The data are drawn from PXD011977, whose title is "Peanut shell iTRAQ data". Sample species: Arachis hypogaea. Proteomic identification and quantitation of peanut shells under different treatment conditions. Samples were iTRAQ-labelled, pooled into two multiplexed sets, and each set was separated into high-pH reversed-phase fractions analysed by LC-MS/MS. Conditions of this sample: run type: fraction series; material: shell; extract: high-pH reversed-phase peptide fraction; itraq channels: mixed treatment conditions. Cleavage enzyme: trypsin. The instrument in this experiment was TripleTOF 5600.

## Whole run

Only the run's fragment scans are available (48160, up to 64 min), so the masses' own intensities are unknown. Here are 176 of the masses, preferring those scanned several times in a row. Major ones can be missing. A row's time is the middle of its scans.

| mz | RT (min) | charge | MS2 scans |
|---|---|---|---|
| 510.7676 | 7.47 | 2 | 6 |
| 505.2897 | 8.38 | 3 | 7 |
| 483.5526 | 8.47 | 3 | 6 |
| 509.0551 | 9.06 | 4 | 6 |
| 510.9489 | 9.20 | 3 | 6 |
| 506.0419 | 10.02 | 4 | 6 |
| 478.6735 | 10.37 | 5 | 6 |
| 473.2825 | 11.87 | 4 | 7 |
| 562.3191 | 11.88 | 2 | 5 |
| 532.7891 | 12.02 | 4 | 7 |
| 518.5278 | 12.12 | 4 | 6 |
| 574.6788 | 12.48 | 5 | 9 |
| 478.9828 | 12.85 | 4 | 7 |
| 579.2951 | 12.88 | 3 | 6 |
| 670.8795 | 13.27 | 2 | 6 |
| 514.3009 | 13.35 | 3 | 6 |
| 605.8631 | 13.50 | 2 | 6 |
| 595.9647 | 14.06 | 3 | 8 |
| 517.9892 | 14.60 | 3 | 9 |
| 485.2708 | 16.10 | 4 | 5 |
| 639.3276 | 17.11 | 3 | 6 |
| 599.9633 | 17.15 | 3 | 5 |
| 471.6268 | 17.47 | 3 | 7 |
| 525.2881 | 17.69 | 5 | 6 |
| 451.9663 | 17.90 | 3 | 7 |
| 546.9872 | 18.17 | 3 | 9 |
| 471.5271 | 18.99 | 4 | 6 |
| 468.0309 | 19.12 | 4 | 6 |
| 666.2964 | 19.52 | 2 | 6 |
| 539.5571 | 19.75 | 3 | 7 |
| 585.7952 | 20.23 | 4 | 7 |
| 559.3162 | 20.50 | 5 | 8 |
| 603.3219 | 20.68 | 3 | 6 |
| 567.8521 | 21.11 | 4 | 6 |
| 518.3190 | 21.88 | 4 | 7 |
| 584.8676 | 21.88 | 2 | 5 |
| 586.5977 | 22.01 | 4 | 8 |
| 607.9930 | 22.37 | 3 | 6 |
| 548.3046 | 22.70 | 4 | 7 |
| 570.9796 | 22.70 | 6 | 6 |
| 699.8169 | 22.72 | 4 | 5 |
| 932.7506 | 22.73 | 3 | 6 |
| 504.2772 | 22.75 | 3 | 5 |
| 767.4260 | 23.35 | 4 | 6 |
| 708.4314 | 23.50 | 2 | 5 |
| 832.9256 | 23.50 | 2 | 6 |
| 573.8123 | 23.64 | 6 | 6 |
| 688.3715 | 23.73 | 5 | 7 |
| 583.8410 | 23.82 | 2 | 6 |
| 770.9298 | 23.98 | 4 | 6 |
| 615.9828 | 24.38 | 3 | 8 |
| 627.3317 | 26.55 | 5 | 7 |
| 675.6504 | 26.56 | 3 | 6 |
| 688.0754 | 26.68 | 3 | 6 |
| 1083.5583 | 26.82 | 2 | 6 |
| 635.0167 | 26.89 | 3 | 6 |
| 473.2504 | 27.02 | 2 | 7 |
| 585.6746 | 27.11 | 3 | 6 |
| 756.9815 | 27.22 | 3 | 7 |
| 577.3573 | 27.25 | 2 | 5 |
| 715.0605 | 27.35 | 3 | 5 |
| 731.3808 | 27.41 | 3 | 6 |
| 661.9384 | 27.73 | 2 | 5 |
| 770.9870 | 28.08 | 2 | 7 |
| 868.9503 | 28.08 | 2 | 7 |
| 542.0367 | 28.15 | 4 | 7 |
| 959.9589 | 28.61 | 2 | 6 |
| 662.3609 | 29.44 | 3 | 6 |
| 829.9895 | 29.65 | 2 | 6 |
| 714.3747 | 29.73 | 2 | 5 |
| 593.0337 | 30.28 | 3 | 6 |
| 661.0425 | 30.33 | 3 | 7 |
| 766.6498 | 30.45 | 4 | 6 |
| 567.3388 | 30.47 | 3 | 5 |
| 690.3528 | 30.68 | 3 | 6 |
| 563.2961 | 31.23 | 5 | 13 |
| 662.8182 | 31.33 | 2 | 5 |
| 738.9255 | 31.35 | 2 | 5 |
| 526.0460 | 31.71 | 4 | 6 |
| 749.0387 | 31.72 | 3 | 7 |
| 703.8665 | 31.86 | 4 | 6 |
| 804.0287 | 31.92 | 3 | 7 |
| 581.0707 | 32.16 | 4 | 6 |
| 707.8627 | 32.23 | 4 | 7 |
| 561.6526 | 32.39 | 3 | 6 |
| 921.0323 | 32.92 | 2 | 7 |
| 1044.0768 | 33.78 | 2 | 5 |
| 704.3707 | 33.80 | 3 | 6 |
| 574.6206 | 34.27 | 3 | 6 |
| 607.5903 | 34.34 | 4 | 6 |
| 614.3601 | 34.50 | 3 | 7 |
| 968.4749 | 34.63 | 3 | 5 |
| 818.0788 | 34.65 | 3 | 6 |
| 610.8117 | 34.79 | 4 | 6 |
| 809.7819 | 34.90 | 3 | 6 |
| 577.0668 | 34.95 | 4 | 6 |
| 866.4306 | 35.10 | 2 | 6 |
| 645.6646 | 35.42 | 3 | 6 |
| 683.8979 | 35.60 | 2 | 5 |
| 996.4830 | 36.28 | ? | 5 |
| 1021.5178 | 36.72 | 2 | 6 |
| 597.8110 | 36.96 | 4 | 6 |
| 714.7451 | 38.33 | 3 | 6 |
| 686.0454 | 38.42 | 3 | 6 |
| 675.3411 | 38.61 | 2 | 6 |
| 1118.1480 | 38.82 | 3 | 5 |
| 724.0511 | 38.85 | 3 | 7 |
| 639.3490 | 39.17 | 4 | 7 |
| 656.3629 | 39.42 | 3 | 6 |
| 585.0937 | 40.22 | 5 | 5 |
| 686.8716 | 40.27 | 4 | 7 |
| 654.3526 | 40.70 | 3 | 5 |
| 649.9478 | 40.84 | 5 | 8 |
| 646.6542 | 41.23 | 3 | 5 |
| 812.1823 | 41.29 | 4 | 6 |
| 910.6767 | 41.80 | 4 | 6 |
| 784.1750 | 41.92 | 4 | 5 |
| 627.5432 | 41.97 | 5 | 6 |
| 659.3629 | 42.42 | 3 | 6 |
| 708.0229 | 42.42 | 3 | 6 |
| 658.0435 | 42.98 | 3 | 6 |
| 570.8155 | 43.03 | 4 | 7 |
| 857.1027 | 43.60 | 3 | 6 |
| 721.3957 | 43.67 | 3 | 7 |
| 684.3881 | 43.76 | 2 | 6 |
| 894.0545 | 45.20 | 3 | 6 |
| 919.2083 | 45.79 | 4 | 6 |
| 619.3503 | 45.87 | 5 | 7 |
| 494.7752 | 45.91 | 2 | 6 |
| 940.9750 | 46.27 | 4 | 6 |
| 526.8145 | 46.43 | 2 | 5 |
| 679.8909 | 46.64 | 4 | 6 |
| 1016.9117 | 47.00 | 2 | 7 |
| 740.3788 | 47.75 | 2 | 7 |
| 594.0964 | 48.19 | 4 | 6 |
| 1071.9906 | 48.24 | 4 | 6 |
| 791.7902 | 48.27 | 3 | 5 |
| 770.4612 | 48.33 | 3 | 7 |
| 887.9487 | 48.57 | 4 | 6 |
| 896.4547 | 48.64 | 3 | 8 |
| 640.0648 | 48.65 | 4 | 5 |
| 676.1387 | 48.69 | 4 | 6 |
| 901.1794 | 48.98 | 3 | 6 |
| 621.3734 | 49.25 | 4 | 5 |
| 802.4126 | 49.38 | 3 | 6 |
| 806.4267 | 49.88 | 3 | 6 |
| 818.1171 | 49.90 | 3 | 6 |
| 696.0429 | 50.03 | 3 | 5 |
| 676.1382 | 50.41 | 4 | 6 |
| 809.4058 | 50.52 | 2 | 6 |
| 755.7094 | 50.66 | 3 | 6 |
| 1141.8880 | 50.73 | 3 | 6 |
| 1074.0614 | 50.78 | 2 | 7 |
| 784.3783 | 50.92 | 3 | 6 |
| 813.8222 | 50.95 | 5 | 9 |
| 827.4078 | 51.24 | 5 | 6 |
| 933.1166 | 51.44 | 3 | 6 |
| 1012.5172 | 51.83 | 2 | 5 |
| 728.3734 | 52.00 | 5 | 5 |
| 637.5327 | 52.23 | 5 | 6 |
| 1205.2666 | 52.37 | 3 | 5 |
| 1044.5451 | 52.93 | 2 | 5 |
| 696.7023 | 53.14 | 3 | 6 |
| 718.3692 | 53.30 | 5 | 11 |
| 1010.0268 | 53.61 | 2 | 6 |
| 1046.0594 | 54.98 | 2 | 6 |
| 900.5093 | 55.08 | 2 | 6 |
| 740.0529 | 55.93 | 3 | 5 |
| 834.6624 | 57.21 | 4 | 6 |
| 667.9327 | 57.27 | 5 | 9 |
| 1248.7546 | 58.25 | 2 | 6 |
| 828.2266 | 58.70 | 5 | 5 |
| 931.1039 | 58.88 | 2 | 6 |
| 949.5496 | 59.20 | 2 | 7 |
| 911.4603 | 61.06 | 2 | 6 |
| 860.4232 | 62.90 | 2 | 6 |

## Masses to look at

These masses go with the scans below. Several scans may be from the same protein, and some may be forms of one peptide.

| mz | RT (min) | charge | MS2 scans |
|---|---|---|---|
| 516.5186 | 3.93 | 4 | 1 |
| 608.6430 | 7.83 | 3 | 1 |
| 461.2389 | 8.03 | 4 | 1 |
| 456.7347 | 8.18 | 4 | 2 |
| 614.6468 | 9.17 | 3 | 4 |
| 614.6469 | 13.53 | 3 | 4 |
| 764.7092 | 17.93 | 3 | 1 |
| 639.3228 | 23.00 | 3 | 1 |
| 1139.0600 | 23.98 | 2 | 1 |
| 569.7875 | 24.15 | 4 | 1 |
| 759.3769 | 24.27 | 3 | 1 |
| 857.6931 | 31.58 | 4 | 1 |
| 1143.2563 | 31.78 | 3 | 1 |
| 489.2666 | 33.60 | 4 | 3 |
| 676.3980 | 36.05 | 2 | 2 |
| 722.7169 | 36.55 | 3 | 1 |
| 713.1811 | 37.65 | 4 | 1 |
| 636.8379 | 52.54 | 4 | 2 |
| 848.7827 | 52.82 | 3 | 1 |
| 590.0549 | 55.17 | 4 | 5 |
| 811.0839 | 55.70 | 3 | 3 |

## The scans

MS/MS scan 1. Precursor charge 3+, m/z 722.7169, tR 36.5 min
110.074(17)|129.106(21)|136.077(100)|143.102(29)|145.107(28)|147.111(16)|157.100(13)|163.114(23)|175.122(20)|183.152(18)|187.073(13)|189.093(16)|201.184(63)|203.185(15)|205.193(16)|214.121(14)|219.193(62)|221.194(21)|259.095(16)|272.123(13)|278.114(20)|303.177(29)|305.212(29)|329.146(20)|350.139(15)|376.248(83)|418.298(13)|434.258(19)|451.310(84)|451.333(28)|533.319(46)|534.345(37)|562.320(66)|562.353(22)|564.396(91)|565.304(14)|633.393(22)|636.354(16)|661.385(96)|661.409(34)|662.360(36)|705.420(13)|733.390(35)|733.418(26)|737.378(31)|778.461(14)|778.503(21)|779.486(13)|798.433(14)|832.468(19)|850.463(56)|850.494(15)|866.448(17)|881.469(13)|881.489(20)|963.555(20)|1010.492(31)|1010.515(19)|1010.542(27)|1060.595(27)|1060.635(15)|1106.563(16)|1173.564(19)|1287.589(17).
Peak identities: 303.18 = y2 +QR; 565.30 = y4 +VY; 636.35 = y5 +A; 737.38 = y6 +T; 850.46 = y7 +I; 963.56 = y8 +I; 1060.60 = y9 +P; 434.26 = b1 +[iTRAQ8plex]-E; 533.32 = b2 +V; 662.36 = b3 +E; 733.39 = b4 +A; 832.47 = b5 +V; 1106.56 = b7 +C[Carbamidomethyl]N; 136.08 = imm(Y); 305.21 = tag ion
Top candidate: [iTRAQ8plex]-EVEAVC[Carbamidomethyl]NPIITAVYQR (0.99)

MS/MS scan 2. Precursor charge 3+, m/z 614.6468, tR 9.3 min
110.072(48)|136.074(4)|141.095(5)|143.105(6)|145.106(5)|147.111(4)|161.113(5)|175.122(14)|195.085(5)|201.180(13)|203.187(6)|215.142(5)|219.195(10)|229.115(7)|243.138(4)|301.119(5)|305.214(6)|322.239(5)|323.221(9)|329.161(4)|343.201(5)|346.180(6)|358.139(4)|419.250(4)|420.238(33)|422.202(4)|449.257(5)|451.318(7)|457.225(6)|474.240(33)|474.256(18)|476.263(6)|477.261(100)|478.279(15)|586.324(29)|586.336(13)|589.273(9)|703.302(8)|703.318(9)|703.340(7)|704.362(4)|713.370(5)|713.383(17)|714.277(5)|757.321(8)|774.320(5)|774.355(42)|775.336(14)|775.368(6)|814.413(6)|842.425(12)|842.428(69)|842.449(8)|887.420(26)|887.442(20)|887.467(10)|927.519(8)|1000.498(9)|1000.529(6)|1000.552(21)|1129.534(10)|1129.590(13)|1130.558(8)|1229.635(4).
Peak identities: 175.12 = y1 +R; 346.18 = y3 +GN; 474.24 = y4 +Q; 589.27 = y5 +D; 703.32 = y6 +N; 774.36 = y7 +A; 887.44 = y8 +I; 1000.53 = y9 +I; 420.24 = b1 +[iTRAQ8plex]-N[Deamidated]; 477.26 = b2 +G; 713.38 = b4 +HV; 842.43 = b5 +E; 329.16 = y3-NH3; 229.12 = y4-NH3++; 757.32 = y7-NH3; 703.34 = y13-NH3++; 586.32 = a3; 358.14 = int NDQ; 110.07 = imm(H); 305.21 = tag ion
Top candidate: [iTRAQ8plex]-N[Deamidated]GHVEIIANDQGNR (0.99)

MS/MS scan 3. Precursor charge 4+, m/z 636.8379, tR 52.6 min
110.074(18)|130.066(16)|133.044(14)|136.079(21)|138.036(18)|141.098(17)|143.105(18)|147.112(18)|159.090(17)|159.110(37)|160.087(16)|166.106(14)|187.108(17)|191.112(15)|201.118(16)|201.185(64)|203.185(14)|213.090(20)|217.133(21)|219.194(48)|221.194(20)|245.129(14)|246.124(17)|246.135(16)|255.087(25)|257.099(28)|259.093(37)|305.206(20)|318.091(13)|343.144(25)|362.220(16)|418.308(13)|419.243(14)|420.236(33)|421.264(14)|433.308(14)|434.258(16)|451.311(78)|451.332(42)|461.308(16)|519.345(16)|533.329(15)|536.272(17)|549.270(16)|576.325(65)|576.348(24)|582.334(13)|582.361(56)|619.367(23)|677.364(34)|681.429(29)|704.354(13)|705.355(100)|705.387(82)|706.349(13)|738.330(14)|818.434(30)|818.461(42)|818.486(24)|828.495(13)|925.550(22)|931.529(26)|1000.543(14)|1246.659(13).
Peak identities: 451.31 = y1 +K[iTRAQ8plex]; 582.36 = y2 +M; 681.43 = y3 +V; 828.50 = y4 +F; 925.55 = y5 +P; 461.31 = b2 +[iTRAQ8plex]-GV; 576.33 = b3 +D; 818.46 = b5 +EI; 931.53 = b6 +I; 433.31 = a2; 133.04 = imm(C(cam))
Top candidate: [iTRAQ8plex]-GVDEIIC[Carbamidomethyl]ISVNDPFVMK[iTRAQ8plex] (0.99)

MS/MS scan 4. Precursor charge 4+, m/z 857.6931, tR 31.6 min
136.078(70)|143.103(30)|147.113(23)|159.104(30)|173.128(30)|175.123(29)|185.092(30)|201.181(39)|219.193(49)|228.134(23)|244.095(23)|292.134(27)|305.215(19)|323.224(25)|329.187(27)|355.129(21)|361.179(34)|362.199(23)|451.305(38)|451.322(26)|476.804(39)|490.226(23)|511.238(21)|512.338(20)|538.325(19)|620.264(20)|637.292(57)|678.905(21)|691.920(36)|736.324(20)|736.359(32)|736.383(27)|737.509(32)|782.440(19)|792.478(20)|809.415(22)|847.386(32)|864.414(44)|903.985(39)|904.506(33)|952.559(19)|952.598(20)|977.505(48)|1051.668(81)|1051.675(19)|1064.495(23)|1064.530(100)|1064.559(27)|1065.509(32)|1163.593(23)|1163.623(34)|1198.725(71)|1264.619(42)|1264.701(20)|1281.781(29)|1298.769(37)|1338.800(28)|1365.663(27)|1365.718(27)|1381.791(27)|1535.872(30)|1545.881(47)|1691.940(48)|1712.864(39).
Peak identities: 361.18 = y3 +GER; 490.23 = y4 +E; 637.29 = y5 +F; 736.36 = y6 +V; 864.41 = y7 +Q; 977.51 = y8 +I; 1064.53 = y9 +S; 1163.59 = y10 +V; 1365.72 = y12 +TT; 737.51 = b1 +[iTRAQ8plex]-K[iTRAQ8plex]; 952.60 = b3 +SQ; 476.80 = b3++; 1051.68 = b4 +V; 1198.73 = b5 +F; 782.44 = b8++ +TTY; 1691.94 = b9 +Q; 903.99 = b10++ +D; 620.26 = y5-NH3; 847.39 = y7-NH3; 1281.78 = b6-H2O; 691.92 = b7-H2O++; 1545.88 = b8-H2O; 228.13 = int QV; 136.08 = imm(Y)
Top candidate: [iTRAQ8plex]-K[iTRAQ8plex]SQVFTTYQDQQTTVSIQVFEGER (0.99)

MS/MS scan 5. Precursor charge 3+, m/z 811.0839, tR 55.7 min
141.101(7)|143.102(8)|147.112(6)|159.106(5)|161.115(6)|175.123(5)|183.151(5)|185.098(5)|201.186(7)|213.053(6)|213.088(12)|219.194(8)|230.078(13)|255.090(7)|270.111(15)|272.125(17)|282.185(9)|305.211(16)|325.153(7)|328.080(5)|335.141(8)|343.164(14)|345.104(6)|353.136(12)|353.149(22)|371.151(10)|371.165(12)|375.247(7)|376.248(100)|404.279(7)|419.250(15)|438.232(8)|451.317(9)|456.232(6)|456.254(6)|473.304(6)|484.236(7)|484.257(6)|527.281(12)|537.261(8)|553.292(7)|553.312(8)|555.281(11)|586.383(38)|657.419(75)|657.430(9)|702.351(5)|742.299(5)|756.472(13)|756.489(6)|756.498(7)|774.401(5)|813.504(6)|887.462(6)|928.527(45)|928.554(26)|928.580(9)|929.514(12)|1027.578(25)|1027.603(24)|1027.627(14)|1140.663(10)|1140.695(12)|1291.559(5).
Peak identities: 1291.56 = y12; 376.25 = b1 +[iTRAQ8plex]-A; 473.30 = b2 +P; 586.38 = b3 +I; 657.42 = b4 +A; 756.49 = b5 +V; 813.50 = b6 +G; 928.53 = b7 +D; 1027.60 = b8 +V; 1140.70 = b9 +I; 230.08 = y2-H2O; 345.10 = y3-NH3; 272.13 = int VGD; 371.15 = int PDGT; 484.24 = int PDGTL; 553.29 = int PIAVGD; 305.21 = tag ion
Top candidate: [iTRAQ8plex]-APIAVGDVIPDGTLAFLDNDN (0.90)

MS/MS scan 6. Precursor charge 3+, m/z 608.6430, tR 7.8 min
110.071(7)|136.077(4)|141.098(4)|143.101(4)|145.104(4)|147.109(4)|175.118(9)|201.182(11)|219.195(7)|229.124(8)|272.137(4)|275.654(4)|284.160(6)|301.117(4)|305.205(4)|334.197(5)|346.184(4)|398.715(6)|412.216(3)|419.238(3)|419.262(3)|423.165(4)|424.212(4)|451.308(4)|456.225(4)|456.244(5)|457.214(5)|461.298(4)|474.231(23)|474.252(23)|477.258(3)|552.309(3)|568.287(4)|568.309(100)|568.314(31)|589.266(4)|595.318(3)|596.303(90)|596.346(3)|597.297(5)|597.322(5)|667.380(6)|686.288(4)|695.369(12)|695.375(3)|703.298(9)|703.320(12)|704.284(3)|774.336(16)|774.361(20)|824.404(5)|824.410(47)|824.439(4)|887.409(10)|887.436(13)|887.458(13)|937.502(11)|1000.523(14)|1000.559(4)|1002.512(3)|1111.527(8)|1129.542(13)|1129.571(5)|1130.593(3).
Compared with scan 2, the neutral mass is about 18.01 Da lighter. Recurring here: that scan's y1, y3, y5, y6, y7, y8 and y9. Moved by the same mass: scan 2's b4 to 695.38, b5 to 824.41.
Peak identities: 175.12 = y1 +R; 346.18 = y3 +GN; 589.27 = y5 +DQ; 703.32 = y6 +N; 774.36 = y7 +A; 887.44 = y8 +I; 1000.52 = y9 +I; 1129.57 = y10 +E; 596.30 = b3 +[iTRAQ8plex]-N[Ammonia-loss]GH; 695.38 = b4 +V; 824.41 = b5 +E; 937.50 = b6 +I; 272.14 = y2-NH3; 457.21 = y4-NH3; 686.29 = y6-NH3; 552.31 = b8-H2O++; 568.31 = a3; 667.38 = a4; 301.12 = int AND; 110.07 = imm(H)
Top candidate: [iTRAQ8plex]-N[Ammonia-loss]GHVEIIANDQGNR (0.65) or something unlisted (0.35)

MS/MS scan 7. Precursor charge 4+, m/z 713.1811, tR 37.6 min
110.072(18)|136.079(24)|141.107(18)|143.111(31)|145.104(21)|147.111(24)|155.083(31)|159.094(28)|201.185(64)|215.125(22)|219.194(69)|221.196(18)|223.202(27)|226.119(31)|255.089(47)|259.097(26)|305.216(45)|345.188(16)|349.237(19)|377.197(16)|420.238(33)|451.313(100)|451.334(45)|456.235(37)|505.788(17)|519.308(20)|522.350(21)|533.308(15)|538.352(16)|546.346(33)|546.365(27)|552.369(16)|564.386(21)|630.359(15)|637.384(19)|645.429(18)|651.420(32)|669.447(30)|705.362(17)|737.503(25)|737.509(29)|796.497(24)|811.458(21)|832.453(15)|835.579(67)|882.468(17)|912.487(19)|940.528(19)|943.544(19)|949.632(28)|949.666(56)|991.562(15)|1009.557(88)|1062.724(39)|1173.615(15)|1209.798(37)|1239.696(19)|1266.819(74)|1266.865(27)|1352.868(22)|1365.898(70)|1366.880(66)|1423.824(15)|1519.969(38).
Peak identities: 451.31 = y1 +K[iTRAQ8plex]; 651.42 = y3 +SL; 811.46 = y4 +C[Carbamidomethyl]; 912.49 = y5 +T; 1009.56 = y6 +P; 737.51 = b1 +[iTRAQ8plex]-K[iTRAQ8plex]; 949.67 = b3 +VI; 1062.72 = b4 +I; 1209.80 = b5 +F; 1266.82 = b6 +G; 1365.90 = b7 +V; 1519.97 = b9 +PG; 991.56 = y6-H2O; 226.12 = int PGA
Top candidate: [iTRAQ8plex]-K[iTRAQ8plex]VIIFGVPGAFTPTC[Carbamidomethyl]SLK[iTRAQ8plex] via the M+2 peak (0.90)

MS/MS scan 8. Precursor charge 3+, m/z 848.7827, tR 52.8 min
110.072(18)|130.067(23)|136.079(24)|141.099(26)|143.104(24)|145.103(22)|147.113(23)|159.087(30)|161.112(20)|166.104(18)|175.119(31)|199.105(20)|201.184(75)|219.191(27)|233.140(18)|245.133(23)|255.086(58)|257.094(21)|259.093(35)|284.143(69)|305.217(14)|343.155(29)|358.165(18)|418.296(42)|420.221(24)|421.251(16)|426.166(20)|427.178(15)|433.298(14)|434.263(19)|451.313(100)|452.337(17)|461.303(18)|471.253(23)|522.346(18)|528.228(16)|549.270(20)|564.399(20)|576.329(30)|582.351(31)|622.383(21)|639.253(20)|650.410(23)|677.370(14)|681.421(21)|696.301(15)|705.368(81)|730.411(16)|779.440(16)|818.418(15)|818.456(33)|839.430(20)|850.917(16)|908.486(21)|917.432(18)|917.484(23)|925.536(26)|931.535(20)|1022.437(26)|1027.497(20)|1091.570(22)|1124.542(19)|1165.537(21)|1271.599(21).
Same neutral mass as scan 3, at another charge and at about the same time. Recurring here: scan 3's b2, b3, b5, b6, y1, y2, y3 and y5.
Peak identities: 451.31 = y1 +K[iTRAQ8plex]; 582.35 = y2 +M; 681.42 = y3 +V; 925.54 = y5 +PF; 461.30 = b2 +[iTRAQ8plex]-GV; 576.33 = b3 +D; 705.37 = b4 +E; 818.46 = b5 +I; 931.54 = b6 +I; 1091.57 = b7 +C[Carbamidomethyl]; 433.30 = a2; 677.37 = a4
Top candidate: [iTRAQ8plex]-GVDEIIC[Carbamidomethyl]ISVNDPFVMK[iTRAQ8plex] (0.99)

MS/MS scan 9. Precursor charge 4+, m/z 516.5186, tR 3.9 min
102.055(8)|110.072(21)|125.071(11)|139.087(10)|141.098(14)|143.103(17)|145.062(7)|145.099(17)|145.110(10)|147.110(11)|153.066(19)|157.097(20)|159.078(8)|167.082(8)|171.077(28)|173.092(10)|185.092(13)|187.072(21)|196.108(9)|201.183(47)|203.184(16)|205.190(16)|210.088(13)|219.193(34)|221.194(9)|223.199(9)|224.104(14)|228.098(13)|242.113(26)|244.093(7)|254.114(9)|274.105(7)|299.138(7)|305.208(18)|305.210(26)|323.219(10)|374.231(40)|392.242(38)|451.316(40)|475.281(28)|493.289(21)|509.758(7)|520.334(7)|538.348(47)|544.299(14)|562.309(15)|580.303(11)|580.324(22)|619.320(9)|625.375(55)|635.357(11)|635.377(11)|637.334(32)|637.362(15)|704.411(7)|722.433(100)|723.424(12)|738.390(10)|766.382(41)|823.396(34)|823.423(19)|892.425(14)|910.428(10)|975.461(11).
Peak identities: 451.32 = y1 +K[iTRAQ8plex]; 538.35 = y2 +S; 625.38 = y3 +S; 722.43 = y4 +P; 392.24 = b1 +[iTRAQ8plex]-S; 493.29 = b2 +T; 580.32 = b3 +S; 637.33 = b4 +G; 766.38 = b5 +E; 823.42 = b6 +G; 910.43 = b7 +S; 520.33 = y2-H2O; 704.41 = y4-H2O; 475.28 = b2-H2O; 562.31 = b3-H2O; 619.32 = b4-H2O; 892.43 = b7-H2O; 738.39 = a5; 157.10 = int PS-CO; 167.08 = int PS-H2O; 173.09 = int TA; 185.09 = int PS; 187.07 = int GE; 244.09 = int GEG; 102.06 = imm(E); 305.21 = tag ion
Top candidate: [iTRAQ8plex]-STSGEGSTASTAPSSK[iTRAQ8plex] (0.99)

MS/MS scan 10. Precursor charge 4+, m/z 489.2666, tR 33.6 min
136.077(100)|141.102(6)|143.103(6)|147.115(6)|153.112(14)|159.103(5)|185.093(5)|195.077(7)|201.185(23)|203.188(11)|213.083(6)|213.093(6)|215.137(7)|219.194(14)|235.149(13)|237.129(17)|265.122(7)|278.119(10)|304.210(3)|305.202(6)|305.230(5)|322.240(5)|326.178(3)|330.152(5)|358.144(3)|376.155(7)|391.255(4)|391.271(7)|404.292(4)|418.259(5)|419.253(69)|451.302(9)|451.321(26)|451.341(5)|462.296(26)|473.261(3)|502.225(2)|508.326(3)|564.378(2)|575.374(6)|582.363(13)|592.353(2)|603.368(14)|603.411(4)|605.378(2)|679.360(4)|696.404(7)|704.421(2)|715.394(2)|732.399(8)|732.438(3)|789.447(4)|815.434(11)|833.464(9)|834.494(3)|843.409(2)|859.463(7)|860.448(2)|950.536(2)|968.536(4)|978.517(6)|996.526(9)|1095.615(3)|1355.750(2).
Peak identities: 451.32 = y1 +K[iTRAQ8plex]; 582.36 = y2 +M; 696.40 = y3 +N; 859.46 = y4 +Y; 419.25 = b1 +[iTRAQ8plex]-N; 603.37 = b3 +AL; 833.46 = b5 +ET; 996.53 = b6 +Y; 1095.62 = b7 +V; 473.26 = b2-NH3; 715.39 = b4-NH3; 978.52 = b6-H2O; 391.26 = a1; 462.30 = a2; 575.37 = a3; 968.54 = a6; 136.08 = imm(Y)
Top candidate: [iTRAQ8plex]-NALETYVYNMK[iTRAQ8plex] (0.99)

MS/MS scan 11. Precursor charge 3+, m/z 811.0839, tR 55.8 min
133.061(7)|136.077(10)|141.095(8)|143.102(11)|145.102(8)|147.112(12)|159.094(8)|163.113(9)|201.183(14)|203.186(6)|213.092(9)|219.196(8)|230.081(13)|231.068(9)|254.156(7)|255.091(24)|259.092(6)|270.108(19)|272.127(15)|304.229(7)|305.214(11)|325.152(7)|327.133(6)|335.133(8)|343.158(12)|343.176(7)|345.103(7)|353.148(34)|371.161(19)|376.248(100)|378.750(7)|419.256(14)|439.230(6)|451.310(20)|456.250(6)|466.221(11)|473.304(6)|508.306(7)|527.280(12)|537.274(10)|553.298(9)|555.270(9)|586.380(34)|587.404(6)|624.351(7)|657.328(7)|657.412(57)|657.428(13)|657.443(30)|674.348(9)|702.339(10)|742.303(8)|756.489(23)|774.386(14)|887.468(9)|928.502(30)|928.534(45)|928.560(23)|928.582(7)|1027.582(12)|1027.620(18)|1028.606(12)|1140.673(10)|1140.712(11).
The same precursor as scan 5 and at about the same time. Recurring here: scan 5's b1, b2, b3, b4, b5, b7, b8 and b9.
Peak identities: 133.06 = y1 +N; 376.25 = b1 +[iTRAQ8plex]-A; 473.30 = b2 +P; 586.38 = b3 +I; 657.43 = b4 +A; 756.49 = b5 +V; 928.53 = b7 +GD; 1027.62 = b8 +V; 1140.71 = b9 +I; 230.08 = y2-H2O; 345.10 = y3-NH3; 270.11 = int PDG; 343.16 = int LDN; 553.30 = int PIAVGD; 305.21 = tag ion
Top candidate: [iTRAQ8plex]-APIAVGDVIPDGTLAFLDNDN (0.90)

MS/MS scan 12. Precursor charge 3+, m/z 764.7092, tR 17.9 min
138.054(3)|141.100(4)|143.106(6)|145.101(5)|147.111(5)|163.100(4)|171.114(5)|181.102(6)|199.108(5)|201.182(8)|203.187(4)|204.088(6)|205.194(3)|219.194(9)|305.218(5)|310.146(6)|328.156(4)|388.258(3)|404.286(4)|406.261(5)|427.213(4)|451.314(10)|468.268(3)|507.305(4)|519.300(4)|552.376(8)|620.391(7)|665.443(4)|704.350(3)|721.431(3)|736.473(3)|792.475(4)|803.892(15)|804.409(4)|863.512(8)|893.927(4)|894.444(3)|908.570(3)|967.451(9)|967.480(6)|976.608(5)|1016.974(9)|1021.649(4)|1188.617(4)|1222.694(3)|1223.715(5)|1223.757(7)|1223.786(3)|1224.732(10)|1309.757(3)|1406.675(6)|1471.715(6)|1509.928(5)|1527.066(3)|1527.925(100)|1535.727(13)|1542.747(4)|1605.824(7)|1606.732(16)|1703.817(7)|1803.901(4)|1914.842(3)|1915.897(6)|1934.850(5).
Peak identities: 404.29 = b1 +[iTRAQ8plex]-V; 519.30 = b2 +D; 1188.62 = b8; 1406.68 = b10 +M[Oxidation]A; 1535.73 = b11 +E; 803.89 = b12++ +A; 1703.82 = b13 +P; 967.45 = b15++ +TE; 1016.97 = b16++ +V; 893.93 = b14-H2O++; 1915.90 = b15-H2O
Top candidate: [iTRAQ8plex]-VDRPADETM[Oxidation]AEAPTEVIGA (0.99)

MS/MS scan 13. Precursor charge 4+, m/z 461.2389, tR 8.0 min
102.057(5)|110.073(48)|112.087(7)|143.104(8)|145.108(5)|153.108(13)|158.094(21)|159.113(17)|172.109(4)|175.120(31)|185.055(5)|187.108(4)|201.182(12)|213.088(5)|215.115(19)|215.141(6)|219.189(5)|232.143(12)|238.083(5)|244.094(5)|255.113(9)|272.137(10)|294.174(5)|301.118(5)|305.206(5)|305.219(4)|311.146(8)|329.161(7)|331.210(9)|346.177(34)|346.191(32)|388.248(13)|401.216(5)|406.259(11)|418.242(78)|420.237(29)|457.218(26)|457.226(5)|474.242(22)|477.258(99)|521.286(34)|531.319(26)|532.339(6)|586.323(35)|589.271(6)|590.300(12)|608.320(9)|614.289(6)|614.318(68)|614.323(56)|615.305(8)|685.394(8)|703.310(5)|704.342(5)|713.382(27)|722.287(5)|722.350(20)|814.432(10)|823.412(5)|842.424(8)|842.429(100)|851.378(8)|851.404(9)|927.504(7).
The same neutral mass as scan 2, in a different charge state. The peaks in common include scan 2's b2, b4, b5, y1, y3, y4, y5 and y6.
Peak identities: 175.12 = y1 +R; 346.18 = y3 +GN; 474.24 = y4 +Q; 589.27 = y5 +D; 703.31 = y6 +N; 420.24 = b1 +[iTRAQ8plex]-N[Deamidated]; 477.26 = b2 +G; 614.32 = b3 +H; 713.38 = b4 +V; 842.43 = b5 +E; 158.09 = y1-NH3; 272.14 = y2-NH3; 329.16 = y3-NH3; 457.22 = y4-NH3; 586.32 = a3; 685.39 = a4; 814.43 = a5; 244.09 = int DQ; 110.07 = imm(H); 112.09 = imm(R-NH3)
Top candidate: [iTRAQ8plex]-N[Deamidated]GHVEIIANDQGNR (0.99)

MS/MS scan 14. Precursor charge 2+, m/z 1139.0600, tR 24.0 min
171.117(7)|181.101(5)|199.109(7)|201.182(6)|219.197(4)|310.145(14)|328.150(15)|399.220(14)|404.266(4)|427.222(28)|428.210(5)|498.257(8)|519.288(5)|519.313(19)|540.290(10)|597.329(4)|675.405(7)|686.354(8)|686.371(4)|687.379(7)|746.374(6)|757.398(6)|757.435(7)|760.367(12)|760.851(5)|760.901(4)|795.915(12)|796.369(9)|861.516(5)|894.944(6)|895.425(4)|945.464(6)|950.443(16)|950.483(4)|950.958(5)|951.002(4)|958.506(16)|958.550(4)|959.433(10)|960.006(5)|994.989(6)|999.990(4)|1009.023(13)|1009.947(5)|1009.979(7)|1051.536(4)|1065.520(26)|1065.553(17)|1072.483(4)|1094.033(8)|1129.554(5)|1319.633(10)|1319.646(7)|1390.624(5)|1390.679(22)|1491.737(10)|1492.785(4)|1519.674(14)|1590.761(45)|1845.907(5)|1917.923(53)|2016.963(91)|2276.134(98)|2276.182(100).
Peak identities: 686.37 = y7; 757.40 = y8 +A; 519.31 = b2 +[iTRAQ8plex]-VD; 675.41 = b3 +R; 958.51 = b6 +PAD; 1319.65 = b9 +ETM; 1390.68 = b10 +A; 760.37 = b11++ +E; 1590.76 = b12 +A; 894.94 = b14++ +PT; 1917.92 = b15 +E; 2016.96 = b16 +V; 1065.55 = b17++ +I; 1094.03 = b18++ +G; 950.44 = b15-H2O++; 950.96 = b15-NH3++; 999.99 = b16-H2O++; 1129.55 = precursor-H2O++; 2276.13 = precursor; 328.15 = int PTE; 399.22 = int EVIG; 687.38 = y7 isotope
Top candidate: [iTRAQ8plex]-VDRPADETMAEAPTEVIGA via the M+1 peak (0.99)

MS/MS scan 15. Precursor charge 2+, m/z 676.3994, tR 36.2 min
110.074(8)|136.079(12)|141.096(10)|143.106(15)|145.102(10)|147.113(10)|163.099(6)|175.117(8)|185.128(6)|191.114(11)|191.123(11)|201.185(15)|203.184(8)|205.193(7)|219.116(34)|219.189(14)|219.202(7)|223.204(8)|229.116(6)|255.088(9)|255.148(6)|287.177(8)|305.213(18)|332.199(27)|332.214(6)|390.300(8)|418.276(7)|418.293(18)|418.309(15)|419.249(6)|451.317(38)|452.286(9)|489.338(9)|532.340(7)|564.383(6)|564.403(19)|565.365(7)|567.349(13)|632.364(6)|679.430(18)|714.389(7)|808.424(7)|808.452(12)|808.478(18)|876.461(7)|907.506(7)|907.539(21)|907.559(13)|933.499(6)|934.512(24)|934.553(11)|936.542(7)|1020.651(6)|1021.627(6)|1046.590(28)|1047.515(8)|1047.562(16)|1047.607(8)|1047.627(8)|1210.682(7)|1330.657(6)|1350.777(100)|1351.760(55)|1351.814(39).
Peak identities: 451.32 = y1 +K[iTRAQ8plex]; 564.40 = y2 +L; 679.43 = y3 +D; 808.48 = y4 +E; 907.54 = y5 +V; 567.35 = y7++ +LL; 219.12 = b2 +FA; 332.20 = b3 +L; 191.11 = a2; 1351.81 = precursor; 305.21 = tag ion
Top candidate: FALLVEDLK[iTRAQ8plex] (0.99)

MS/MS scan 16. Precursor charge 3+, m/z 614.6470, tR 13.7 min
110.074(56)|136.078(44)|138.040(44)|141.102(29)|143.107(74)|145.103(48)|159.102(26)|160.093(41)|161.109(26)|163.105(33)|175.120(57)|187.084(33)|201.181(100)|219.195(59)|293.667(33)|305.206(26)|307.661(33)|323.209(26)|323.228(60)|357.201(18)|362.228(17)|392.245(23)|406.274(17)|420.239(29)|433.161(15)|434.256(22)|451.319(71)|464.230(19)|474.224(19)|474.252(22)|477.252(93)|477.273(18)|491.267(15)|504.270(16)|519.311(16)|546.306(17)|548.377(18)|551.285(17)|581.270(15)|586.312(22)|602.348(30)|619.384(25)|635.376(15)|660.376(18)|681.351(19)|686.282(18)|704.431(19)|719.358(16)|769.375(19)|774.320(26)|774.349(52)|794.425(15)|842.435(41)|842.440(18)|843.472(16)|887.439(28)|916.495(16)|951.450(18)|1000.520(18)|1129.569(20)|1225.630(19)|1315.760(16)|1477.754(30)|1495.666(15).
Same precursor as scan 2, but 4 min later. Shared peaks include that scan's b1, b2, b5, y1, y7, y8 and y9.
Peak identities: 175.12 = y1 +R; 774.35 = y7; 887.44 = y8 +I; 1000.52 = y9 +I; 1129.57 = y10 +E; 420.24 = b1 +[iTRAQ8plex]-N[Deamidated]; 477.25 = b2 +G; 307.66 = b3++ +H; 357.20 = b4++ +V; 842.44 = b5 +E; 686.28 = y6-NH3; 392.25 = a1; 110.07 = imm(H)
Top candidate: [iTRAQ8plex]-N[Deamidated]GHVEIIANDQGNR (0.99)

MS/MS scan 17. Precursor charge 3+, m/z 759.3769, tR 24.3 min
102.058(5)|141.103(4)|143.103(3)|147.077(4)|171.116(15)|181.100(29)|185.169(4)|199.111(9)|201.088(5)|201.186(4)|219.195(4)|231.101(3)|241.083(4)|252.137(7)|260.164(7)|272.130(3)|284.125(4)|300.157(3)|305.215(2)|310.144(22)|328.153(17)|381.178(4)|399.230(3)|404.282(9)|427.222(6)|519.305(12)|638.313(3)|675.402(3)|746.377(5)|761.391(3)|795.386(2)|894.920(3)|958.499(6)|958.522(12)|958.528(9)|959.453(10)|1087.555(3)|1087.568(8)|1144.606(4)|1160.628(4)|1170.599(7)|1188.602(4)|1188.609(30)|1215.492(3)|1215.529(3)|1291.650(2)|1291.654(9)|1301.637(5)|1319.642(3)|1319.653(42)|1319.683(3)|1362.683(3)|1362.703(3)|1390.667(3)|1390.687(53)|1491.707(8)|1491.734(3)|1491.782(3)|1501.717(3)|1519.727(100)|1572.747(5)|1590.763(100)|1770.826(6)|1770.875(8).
Relative to scan 12, this peptide measures about 16.00 Da lighter. Recurring here: that scan's b1, b2 and b8. Moved by the same mass, divided by the ion's charge: scan 12's b10 to 1390.69, b11 to 1519.73, b15++ to 959.45.
Peak identities: 147.08 = y2 +GA; 260.16 = y3 +I; 404.28 = b1 +[iTRAQ8plex]-V; 519.31 = b2 +D; 675.40 = b3 +R; 958.53 = b6 +PAD; 1087.57 = b7 +E; 1188.61 = b8 +T; 1319.65 = b9 +M; 1390.69 = b10 +A; 1519.73 = b11 +E; 1590.76 = b12 +A; 894.92 = b14++ +PT; 959.45 = b15++ +E; 1170.60 = b8-H2O; 1301.64 = b9-H2O; 1501.72 = b11-H2O; 1572.75 = b12-H2O; 1770.88 = b14-H2O; 1291.65 = a9; 1362.68 = a10; 1491.73 = a11; 284.13 = int PAD
Top candidate: [iTRAQ8plex]-VDRPADETMAEAPTEVIGA (0.99)

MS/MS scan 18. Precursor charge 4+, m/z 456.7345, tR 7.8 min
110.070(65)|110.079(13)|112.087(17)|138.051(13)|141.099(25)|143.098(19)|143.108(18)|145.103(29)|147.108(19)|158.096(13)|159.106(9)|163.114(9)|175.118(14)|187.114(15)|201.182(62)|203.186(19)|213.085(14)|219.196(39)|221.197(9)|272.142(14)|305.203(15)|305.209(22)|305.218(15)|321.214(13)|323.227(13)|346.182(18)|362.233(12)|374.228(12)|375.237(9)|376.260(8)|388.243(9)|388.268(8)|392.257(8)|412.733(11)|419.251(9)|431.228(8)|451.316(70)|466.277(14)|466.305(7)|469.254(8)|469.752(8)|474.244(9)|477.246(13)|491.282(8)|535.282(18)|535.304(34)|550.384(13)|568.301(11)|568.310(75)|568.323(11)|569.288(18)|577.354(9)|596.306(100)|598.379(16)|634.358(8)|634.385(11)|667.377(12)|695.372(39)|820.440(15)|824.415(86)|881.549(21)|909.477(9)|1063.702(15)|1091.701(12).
Peak identities: 175.12 = y1 +R; 346.18 = y3 +GN; 474.24 = y4 +Q; 596.31 = b3 +[iTRAQ8plex]-N[Ammonia-loss]GH; 695.37 = b4 +V; 824.42 = b5 +E; 469.25 = b6++ +I; 568.31 = a3; 667.38 = a4; 110.07 = imm(H); 112.09 = imm(R-NH3); 305.21 = tag ion; 469.75 = b6++ isotope
Top candidate: [iTRAQ8plex]-N[Ammonia-loss]GHVEIIANDQGNR (0.40) or something unlisted (0.60)

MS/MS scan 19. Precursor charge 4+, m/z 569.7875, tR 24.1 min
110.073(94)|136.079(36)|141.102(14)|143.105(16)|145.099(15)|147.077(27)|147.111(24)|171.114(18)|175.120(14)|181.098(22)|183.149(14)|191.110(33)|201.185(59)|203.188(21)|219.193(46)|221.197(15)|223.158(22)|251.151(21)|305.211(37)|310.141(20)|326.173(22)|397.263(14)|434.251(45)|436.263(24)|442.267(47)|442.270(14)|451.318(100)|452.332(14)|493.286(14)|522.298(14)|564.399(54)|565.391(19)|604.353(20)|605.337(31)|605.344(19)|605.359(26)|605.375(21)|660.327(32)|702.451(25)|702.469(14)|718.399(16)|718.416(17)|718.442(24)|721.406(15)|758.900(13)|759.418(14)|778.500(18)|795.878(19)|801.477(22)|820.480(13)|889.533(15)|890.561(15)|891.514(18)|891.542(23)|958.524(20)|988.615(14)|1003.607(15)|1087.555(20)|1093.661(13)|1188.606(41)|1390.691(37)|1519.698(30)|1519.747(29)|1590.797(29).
Same neutral mass as scan 17, at another charge and at about the same time. Shared peaks include that scan's b6, b7, b8, b10, b11, b12 and y2.
Peak identities: 147.08 = y2 +GA; 958.52 = b6; 1087.56 = b7 +E; 1188.61 = b8 +T; 660.33 = b9++ +M; 1390.69 = b10 +A; 1519.75 = b11 +E; 1590.80 = b12 +A; 795.88 = b12++; 305.21 = tag ion
Top candidate: [iTRAQ8plex]-VDRPADETMAEAPTEVIGA (0.90)

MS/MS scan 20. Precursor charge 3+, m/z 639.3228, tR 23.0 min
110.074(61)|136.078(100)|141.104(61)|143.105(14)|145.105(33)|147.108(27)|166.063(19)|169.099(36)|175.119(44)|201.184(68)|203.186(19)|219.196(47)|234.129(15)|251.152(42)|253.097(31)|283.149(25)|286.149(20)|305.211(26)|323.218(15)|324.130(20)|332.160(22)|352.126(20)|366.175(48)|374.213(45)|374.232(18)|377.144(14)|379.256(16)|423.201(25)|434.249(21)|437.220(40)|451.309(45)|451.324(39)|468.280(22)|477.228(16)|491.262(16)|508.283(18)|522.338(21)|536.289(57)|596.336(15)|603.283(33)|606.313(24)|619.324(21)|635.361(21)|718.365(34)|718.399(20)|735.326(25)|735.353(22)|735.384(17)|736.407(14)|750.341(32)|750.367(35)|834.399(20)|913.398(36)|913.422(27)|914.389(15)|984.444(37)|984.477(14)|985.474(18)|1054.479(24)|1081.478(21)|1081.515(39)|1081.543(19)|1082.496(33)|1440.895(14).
Peak identities: 175.12 = y1 +R; 374.21 = y3 +AQ; 603.28 = y5 +ND; 750.34 = y6 +F; 913.42 = y7 +Y; 984.44 = y8 +A; 1081.52 = y9 +P; 251.15 = b2 +IH; 366.18 = b3 +D; 437.22 = b4 +A; 536.29 = b5 +V; 635.36 = b6 +V; 736.41 = b7 +T; 286.15 = y2-NH3; 718.40 = b7-H2O; 324.13 = int HDA; 423.20 = int HDAV; 110.07 = imm(H); 136.08 = imm(Y)
Top candidate: IHDAVVTVPAYFNDAQR (0.99)

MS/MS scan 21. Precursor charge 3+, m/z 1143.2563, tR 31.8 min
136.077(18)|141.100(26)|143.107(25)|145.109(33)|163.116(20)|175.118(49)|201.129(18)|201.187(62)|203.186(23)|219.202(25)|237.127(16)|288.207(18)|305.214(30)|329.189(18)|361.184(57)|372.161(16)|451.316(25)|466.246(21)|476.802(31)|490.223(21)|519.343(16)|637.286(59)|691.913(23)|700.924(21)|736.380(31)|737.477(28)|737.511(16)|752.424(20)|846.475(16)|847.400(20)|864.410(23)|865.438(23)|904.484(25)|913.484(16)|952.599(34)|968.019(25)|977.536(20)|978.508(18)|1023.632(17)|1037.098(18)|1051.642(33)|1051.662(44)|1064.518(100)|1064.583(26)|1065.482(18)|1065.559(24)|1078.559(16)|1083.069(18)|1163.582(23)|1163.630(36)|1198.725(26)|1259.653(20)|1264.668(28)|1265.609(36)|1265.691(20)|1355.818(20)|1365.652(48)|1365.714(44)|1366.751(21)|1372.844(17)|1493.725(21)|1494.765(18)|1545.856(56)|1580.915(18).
The same neutral mass as scan 4, in a different charge state and at about the same time. The peaks in common include that scan's b5, y3, y4, y5, y7, y9, y10 and y12.
Peak identities: 175.12 = y1 +R; 361.18 = y3 +GE; 490.22 = y4 +E; 637.29 = y5 +F; 864.41 = y7 +QV; 1064.52 = y9 +SI; 1163.58 = y10 +V; 1264.67 = y11 +T; 1365.71 = y12 +T; 1493.73 = y13 +Q; 737.51 = b1 +[iTRAQ8plex]-K[iTRAQ8plex]; 952.60 = b3 +SQ; 476.80 = b3++; 1051.66 = b4 +V; 1198.73 = b5 +F; 700.92 = b7++ +TT; 846.48 = b9++ +YQ; 968.02 = b11++ +DQ; 847.40 = y7-NH3; 691.91 = b7-H2O++; 1545.86 = b8-H2O; 136.08 = imm(Y)
Top candidate: [iTRAQ8plex]-K[iTRAQ8plex]SQVFTTYQDQQTTVSIQVFEGER (0.99)

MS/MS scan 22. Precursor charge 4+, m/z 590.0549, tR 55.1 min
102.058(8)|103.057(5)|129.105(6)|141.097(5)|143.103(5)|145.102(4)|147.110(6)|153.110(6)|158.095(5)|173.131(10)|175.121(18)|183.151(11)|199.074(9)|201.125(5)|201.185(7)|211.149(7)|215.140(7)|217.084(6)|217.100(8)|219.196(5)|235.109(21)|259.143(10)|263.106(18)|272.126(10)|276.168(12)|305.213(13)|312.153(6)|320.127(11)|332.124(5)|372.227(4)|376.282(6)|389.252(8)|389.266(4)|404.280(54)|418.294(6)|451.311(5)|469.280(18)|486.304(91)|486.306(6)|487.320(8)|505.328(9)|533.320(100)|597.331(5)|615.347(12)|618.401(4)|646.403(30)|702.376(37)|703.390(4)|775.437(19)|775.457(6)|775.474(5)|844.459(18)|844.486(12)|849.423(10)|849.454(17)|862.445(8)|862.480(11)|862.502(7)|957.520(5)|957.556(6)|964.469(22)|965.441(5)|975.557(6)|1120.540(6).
Peak identities: 175.12 = y1 +R; 276.17 = y2 +T; 389.25 = y3 +L; 486.30 = y4 +P; 615.35 = y5 +E; 702.38 = y6 +S; 849.45 = y7 +F; 964.47 = y8 +D; 404.28 = b1 +[iTRAQ8plex]-V; 533.32 = b2 +E; 646.40 = b3 +I; 775.46 = b4 +E; 862.48 = b5 +S; 975.56 = b6 +L; 158.10 = y1-NH3; 259.14 = y2-NH3; 372.23 = y3-NH3; 469.28 = y4-NH3; 597.33 = y5-H2O; 844.46 = b5-H2O; 957.56 = b6-H2O; 376.28 = a1; 505.33 = a2; 618.40 = a3; 201.13 = int SL; 215.14 = int LT; 235.11 = int FS; 272.13 = int DGV; 320.13 = int FDG; 305.21 = tag ion
Top candidate: [iTRAQ8plex]-VEIESLFDGVDFSEPLTR (0.99)

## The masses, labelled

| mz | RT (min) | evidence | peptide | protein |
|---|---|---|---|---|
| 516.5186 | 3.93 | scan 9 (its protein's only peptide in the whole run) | [iTRAQ8plex]-STSGEGSTASTAPSSK[iTRAQ8plex] | Ubiquitin receptor RAD23 (A0A445BEN5) (rests on one peptide) |
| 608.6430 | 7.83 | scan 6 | [iTRAQ8plex]-N[Ammonia-loss]GHVEIIANDQGNR (uncertain) | Luminal-binding protein (A0A444ZZY1), if the peptide is right |
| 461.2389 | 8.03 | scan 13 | [iTRAQ8plex]-N[Deamidated]GHVEIIANDQGNR | Luminal-binding protein (A0A444ZZY1) |
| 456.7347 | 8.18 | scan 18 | [iTRAQ8plex]-N[Ammonia-loss]GHVEIIANDQGNR (only a guess) | Luminal-binding protein (A0A444ZZY1), if the peptide is right |
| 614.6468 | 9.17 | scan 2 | [iTRAQ8plex]-N[Deamidated]GHVEIIANDQGNR | Luminal-binding protein (A0A444ZZY1) |
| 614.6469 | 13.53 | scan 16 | [iTRAQ8plex]-N[Deamidated]GHVEIIANDQGNR | Luminal-binding protein (A0A444ZZY1) |
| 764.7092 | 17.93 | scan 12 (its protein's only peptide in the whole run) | [iTRAQ8plex]-VDRPADETM[Oxidation]AEAPTEVIGA | Small ribosomal subunit protein eS1 (A0A444XVW0) (rests on one peptide) |
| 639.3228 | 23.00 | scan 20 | IHDAVVTVPAYFNDAQR | Luminal-binding protein (A0A444ZZY1) |
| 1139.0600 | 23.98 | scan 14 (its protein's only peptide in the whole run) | [iTRAQ8plex]-VDRPADETMAEAPTEVIGA via the M+1 peak | Small ribosomal subunit protein eS1 (A0A444XVW0) (rests on one peptide) |
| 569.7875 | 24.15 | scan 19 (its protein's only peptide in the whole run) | [iTRAQ8plex]-VDRPADETMAEAPTEVIGA | Small ribosomal subunit protein eS1 (A0A444XVW0) (rests on one peptide) |
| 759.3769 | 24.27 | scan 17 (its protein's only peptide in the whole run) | [iTRAQ8plex]-VDRPADETMAEAPTEVIGA | Small ribosomal subunit protein eS1 (A0A444XVW0) (rests on one peptide) |
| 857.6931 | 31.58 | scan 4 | [iTRAQ8plex]-K[iTRAQ8plex]SQVFTTYQDQQTTVSIQVFEGER | Luminal-binding protein (A0A444ZZY1) |
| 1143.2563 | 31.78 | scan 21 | [iTRAQ8plex]-K[iTRAQ8plex]SQVFTTYQDQQTTVSIQVFEGER | Luminal-binding protein (A0A444ZZY1) |
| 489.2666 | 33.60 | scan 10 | [iTRAQ8plex]-NALETYVYNMK[iTRAQ8plex] | Luminal-binding protein (A0A444ZZY1) |
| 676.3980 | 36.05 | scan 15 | FALLVEDLK[iTRAQ8plex] | Glutaredoxin-dependent peroxiredoxin (Q06H32) |
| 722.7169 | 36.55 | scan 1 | [iTRAQ8plex]-EVEAVC[Carbamidomethyl]NPIITAVYQR | Luminal-binding protein (A0A444ZZY1) |
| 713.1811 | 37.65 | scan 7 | [iTRAQ8plex]-K[iTRAQ8plex]VIIFGVPGAFTPTC[Carbamidomethyl]SLK[iTRAQ8plex] via the M+2 peak | Glutaredoxin-dependent peroxiredoxin (Q06H32) |
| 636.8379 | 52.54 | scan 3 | [iTRAQ8plex]-GVDEIIC[Carbamidomethyl]ISVNDPFVMK[iTRAQ8plex] | Glutaredoxin-dependent peroxiredoxin (Q06H32) |
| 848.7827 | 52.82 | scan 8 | [iTRAQ8plex]-GVDEIIC[Carbamidomethyl]ISVNDPFVMK[iTRAQ8plex] | Glutaredoxin-dependent peroxiredoxin (Q06H32) |
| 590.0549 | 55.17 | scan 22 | [iTRAQ8plex]-VEIESLFDGVDFSEPLTR | Luminal-binding protein (A0A444ZZY1) |
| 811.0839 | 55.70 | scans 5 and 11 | [iTRAQ8plex]-APIAVGDVIPDGTLAFLDNDN | Glutaredoxin-dependent peroxiredoxin (Q06H32) |

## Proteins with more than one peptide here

- Scans 1, 2, 4, 10, 13, 16, 20, 21 and 22: 6 peptides of Luminal-binding protein (Ahy_B03g064609, A0A444ZZY1). These scans cover residues 54-67, 171-187, 313-330, 455-478, 571-581 and 630-645 of its 668 residues. Scans 6 and 18 may belong here too.
- Scans 3, 5, 7, 8, 11 and 15: 4 peptides of Glutaredoxin-dependent peroxiredoxin (Ahy_B05g074802, Q06H32). These scans cover residues 2-22, 37-54, 70-86 and 130-138 of its 162 residues.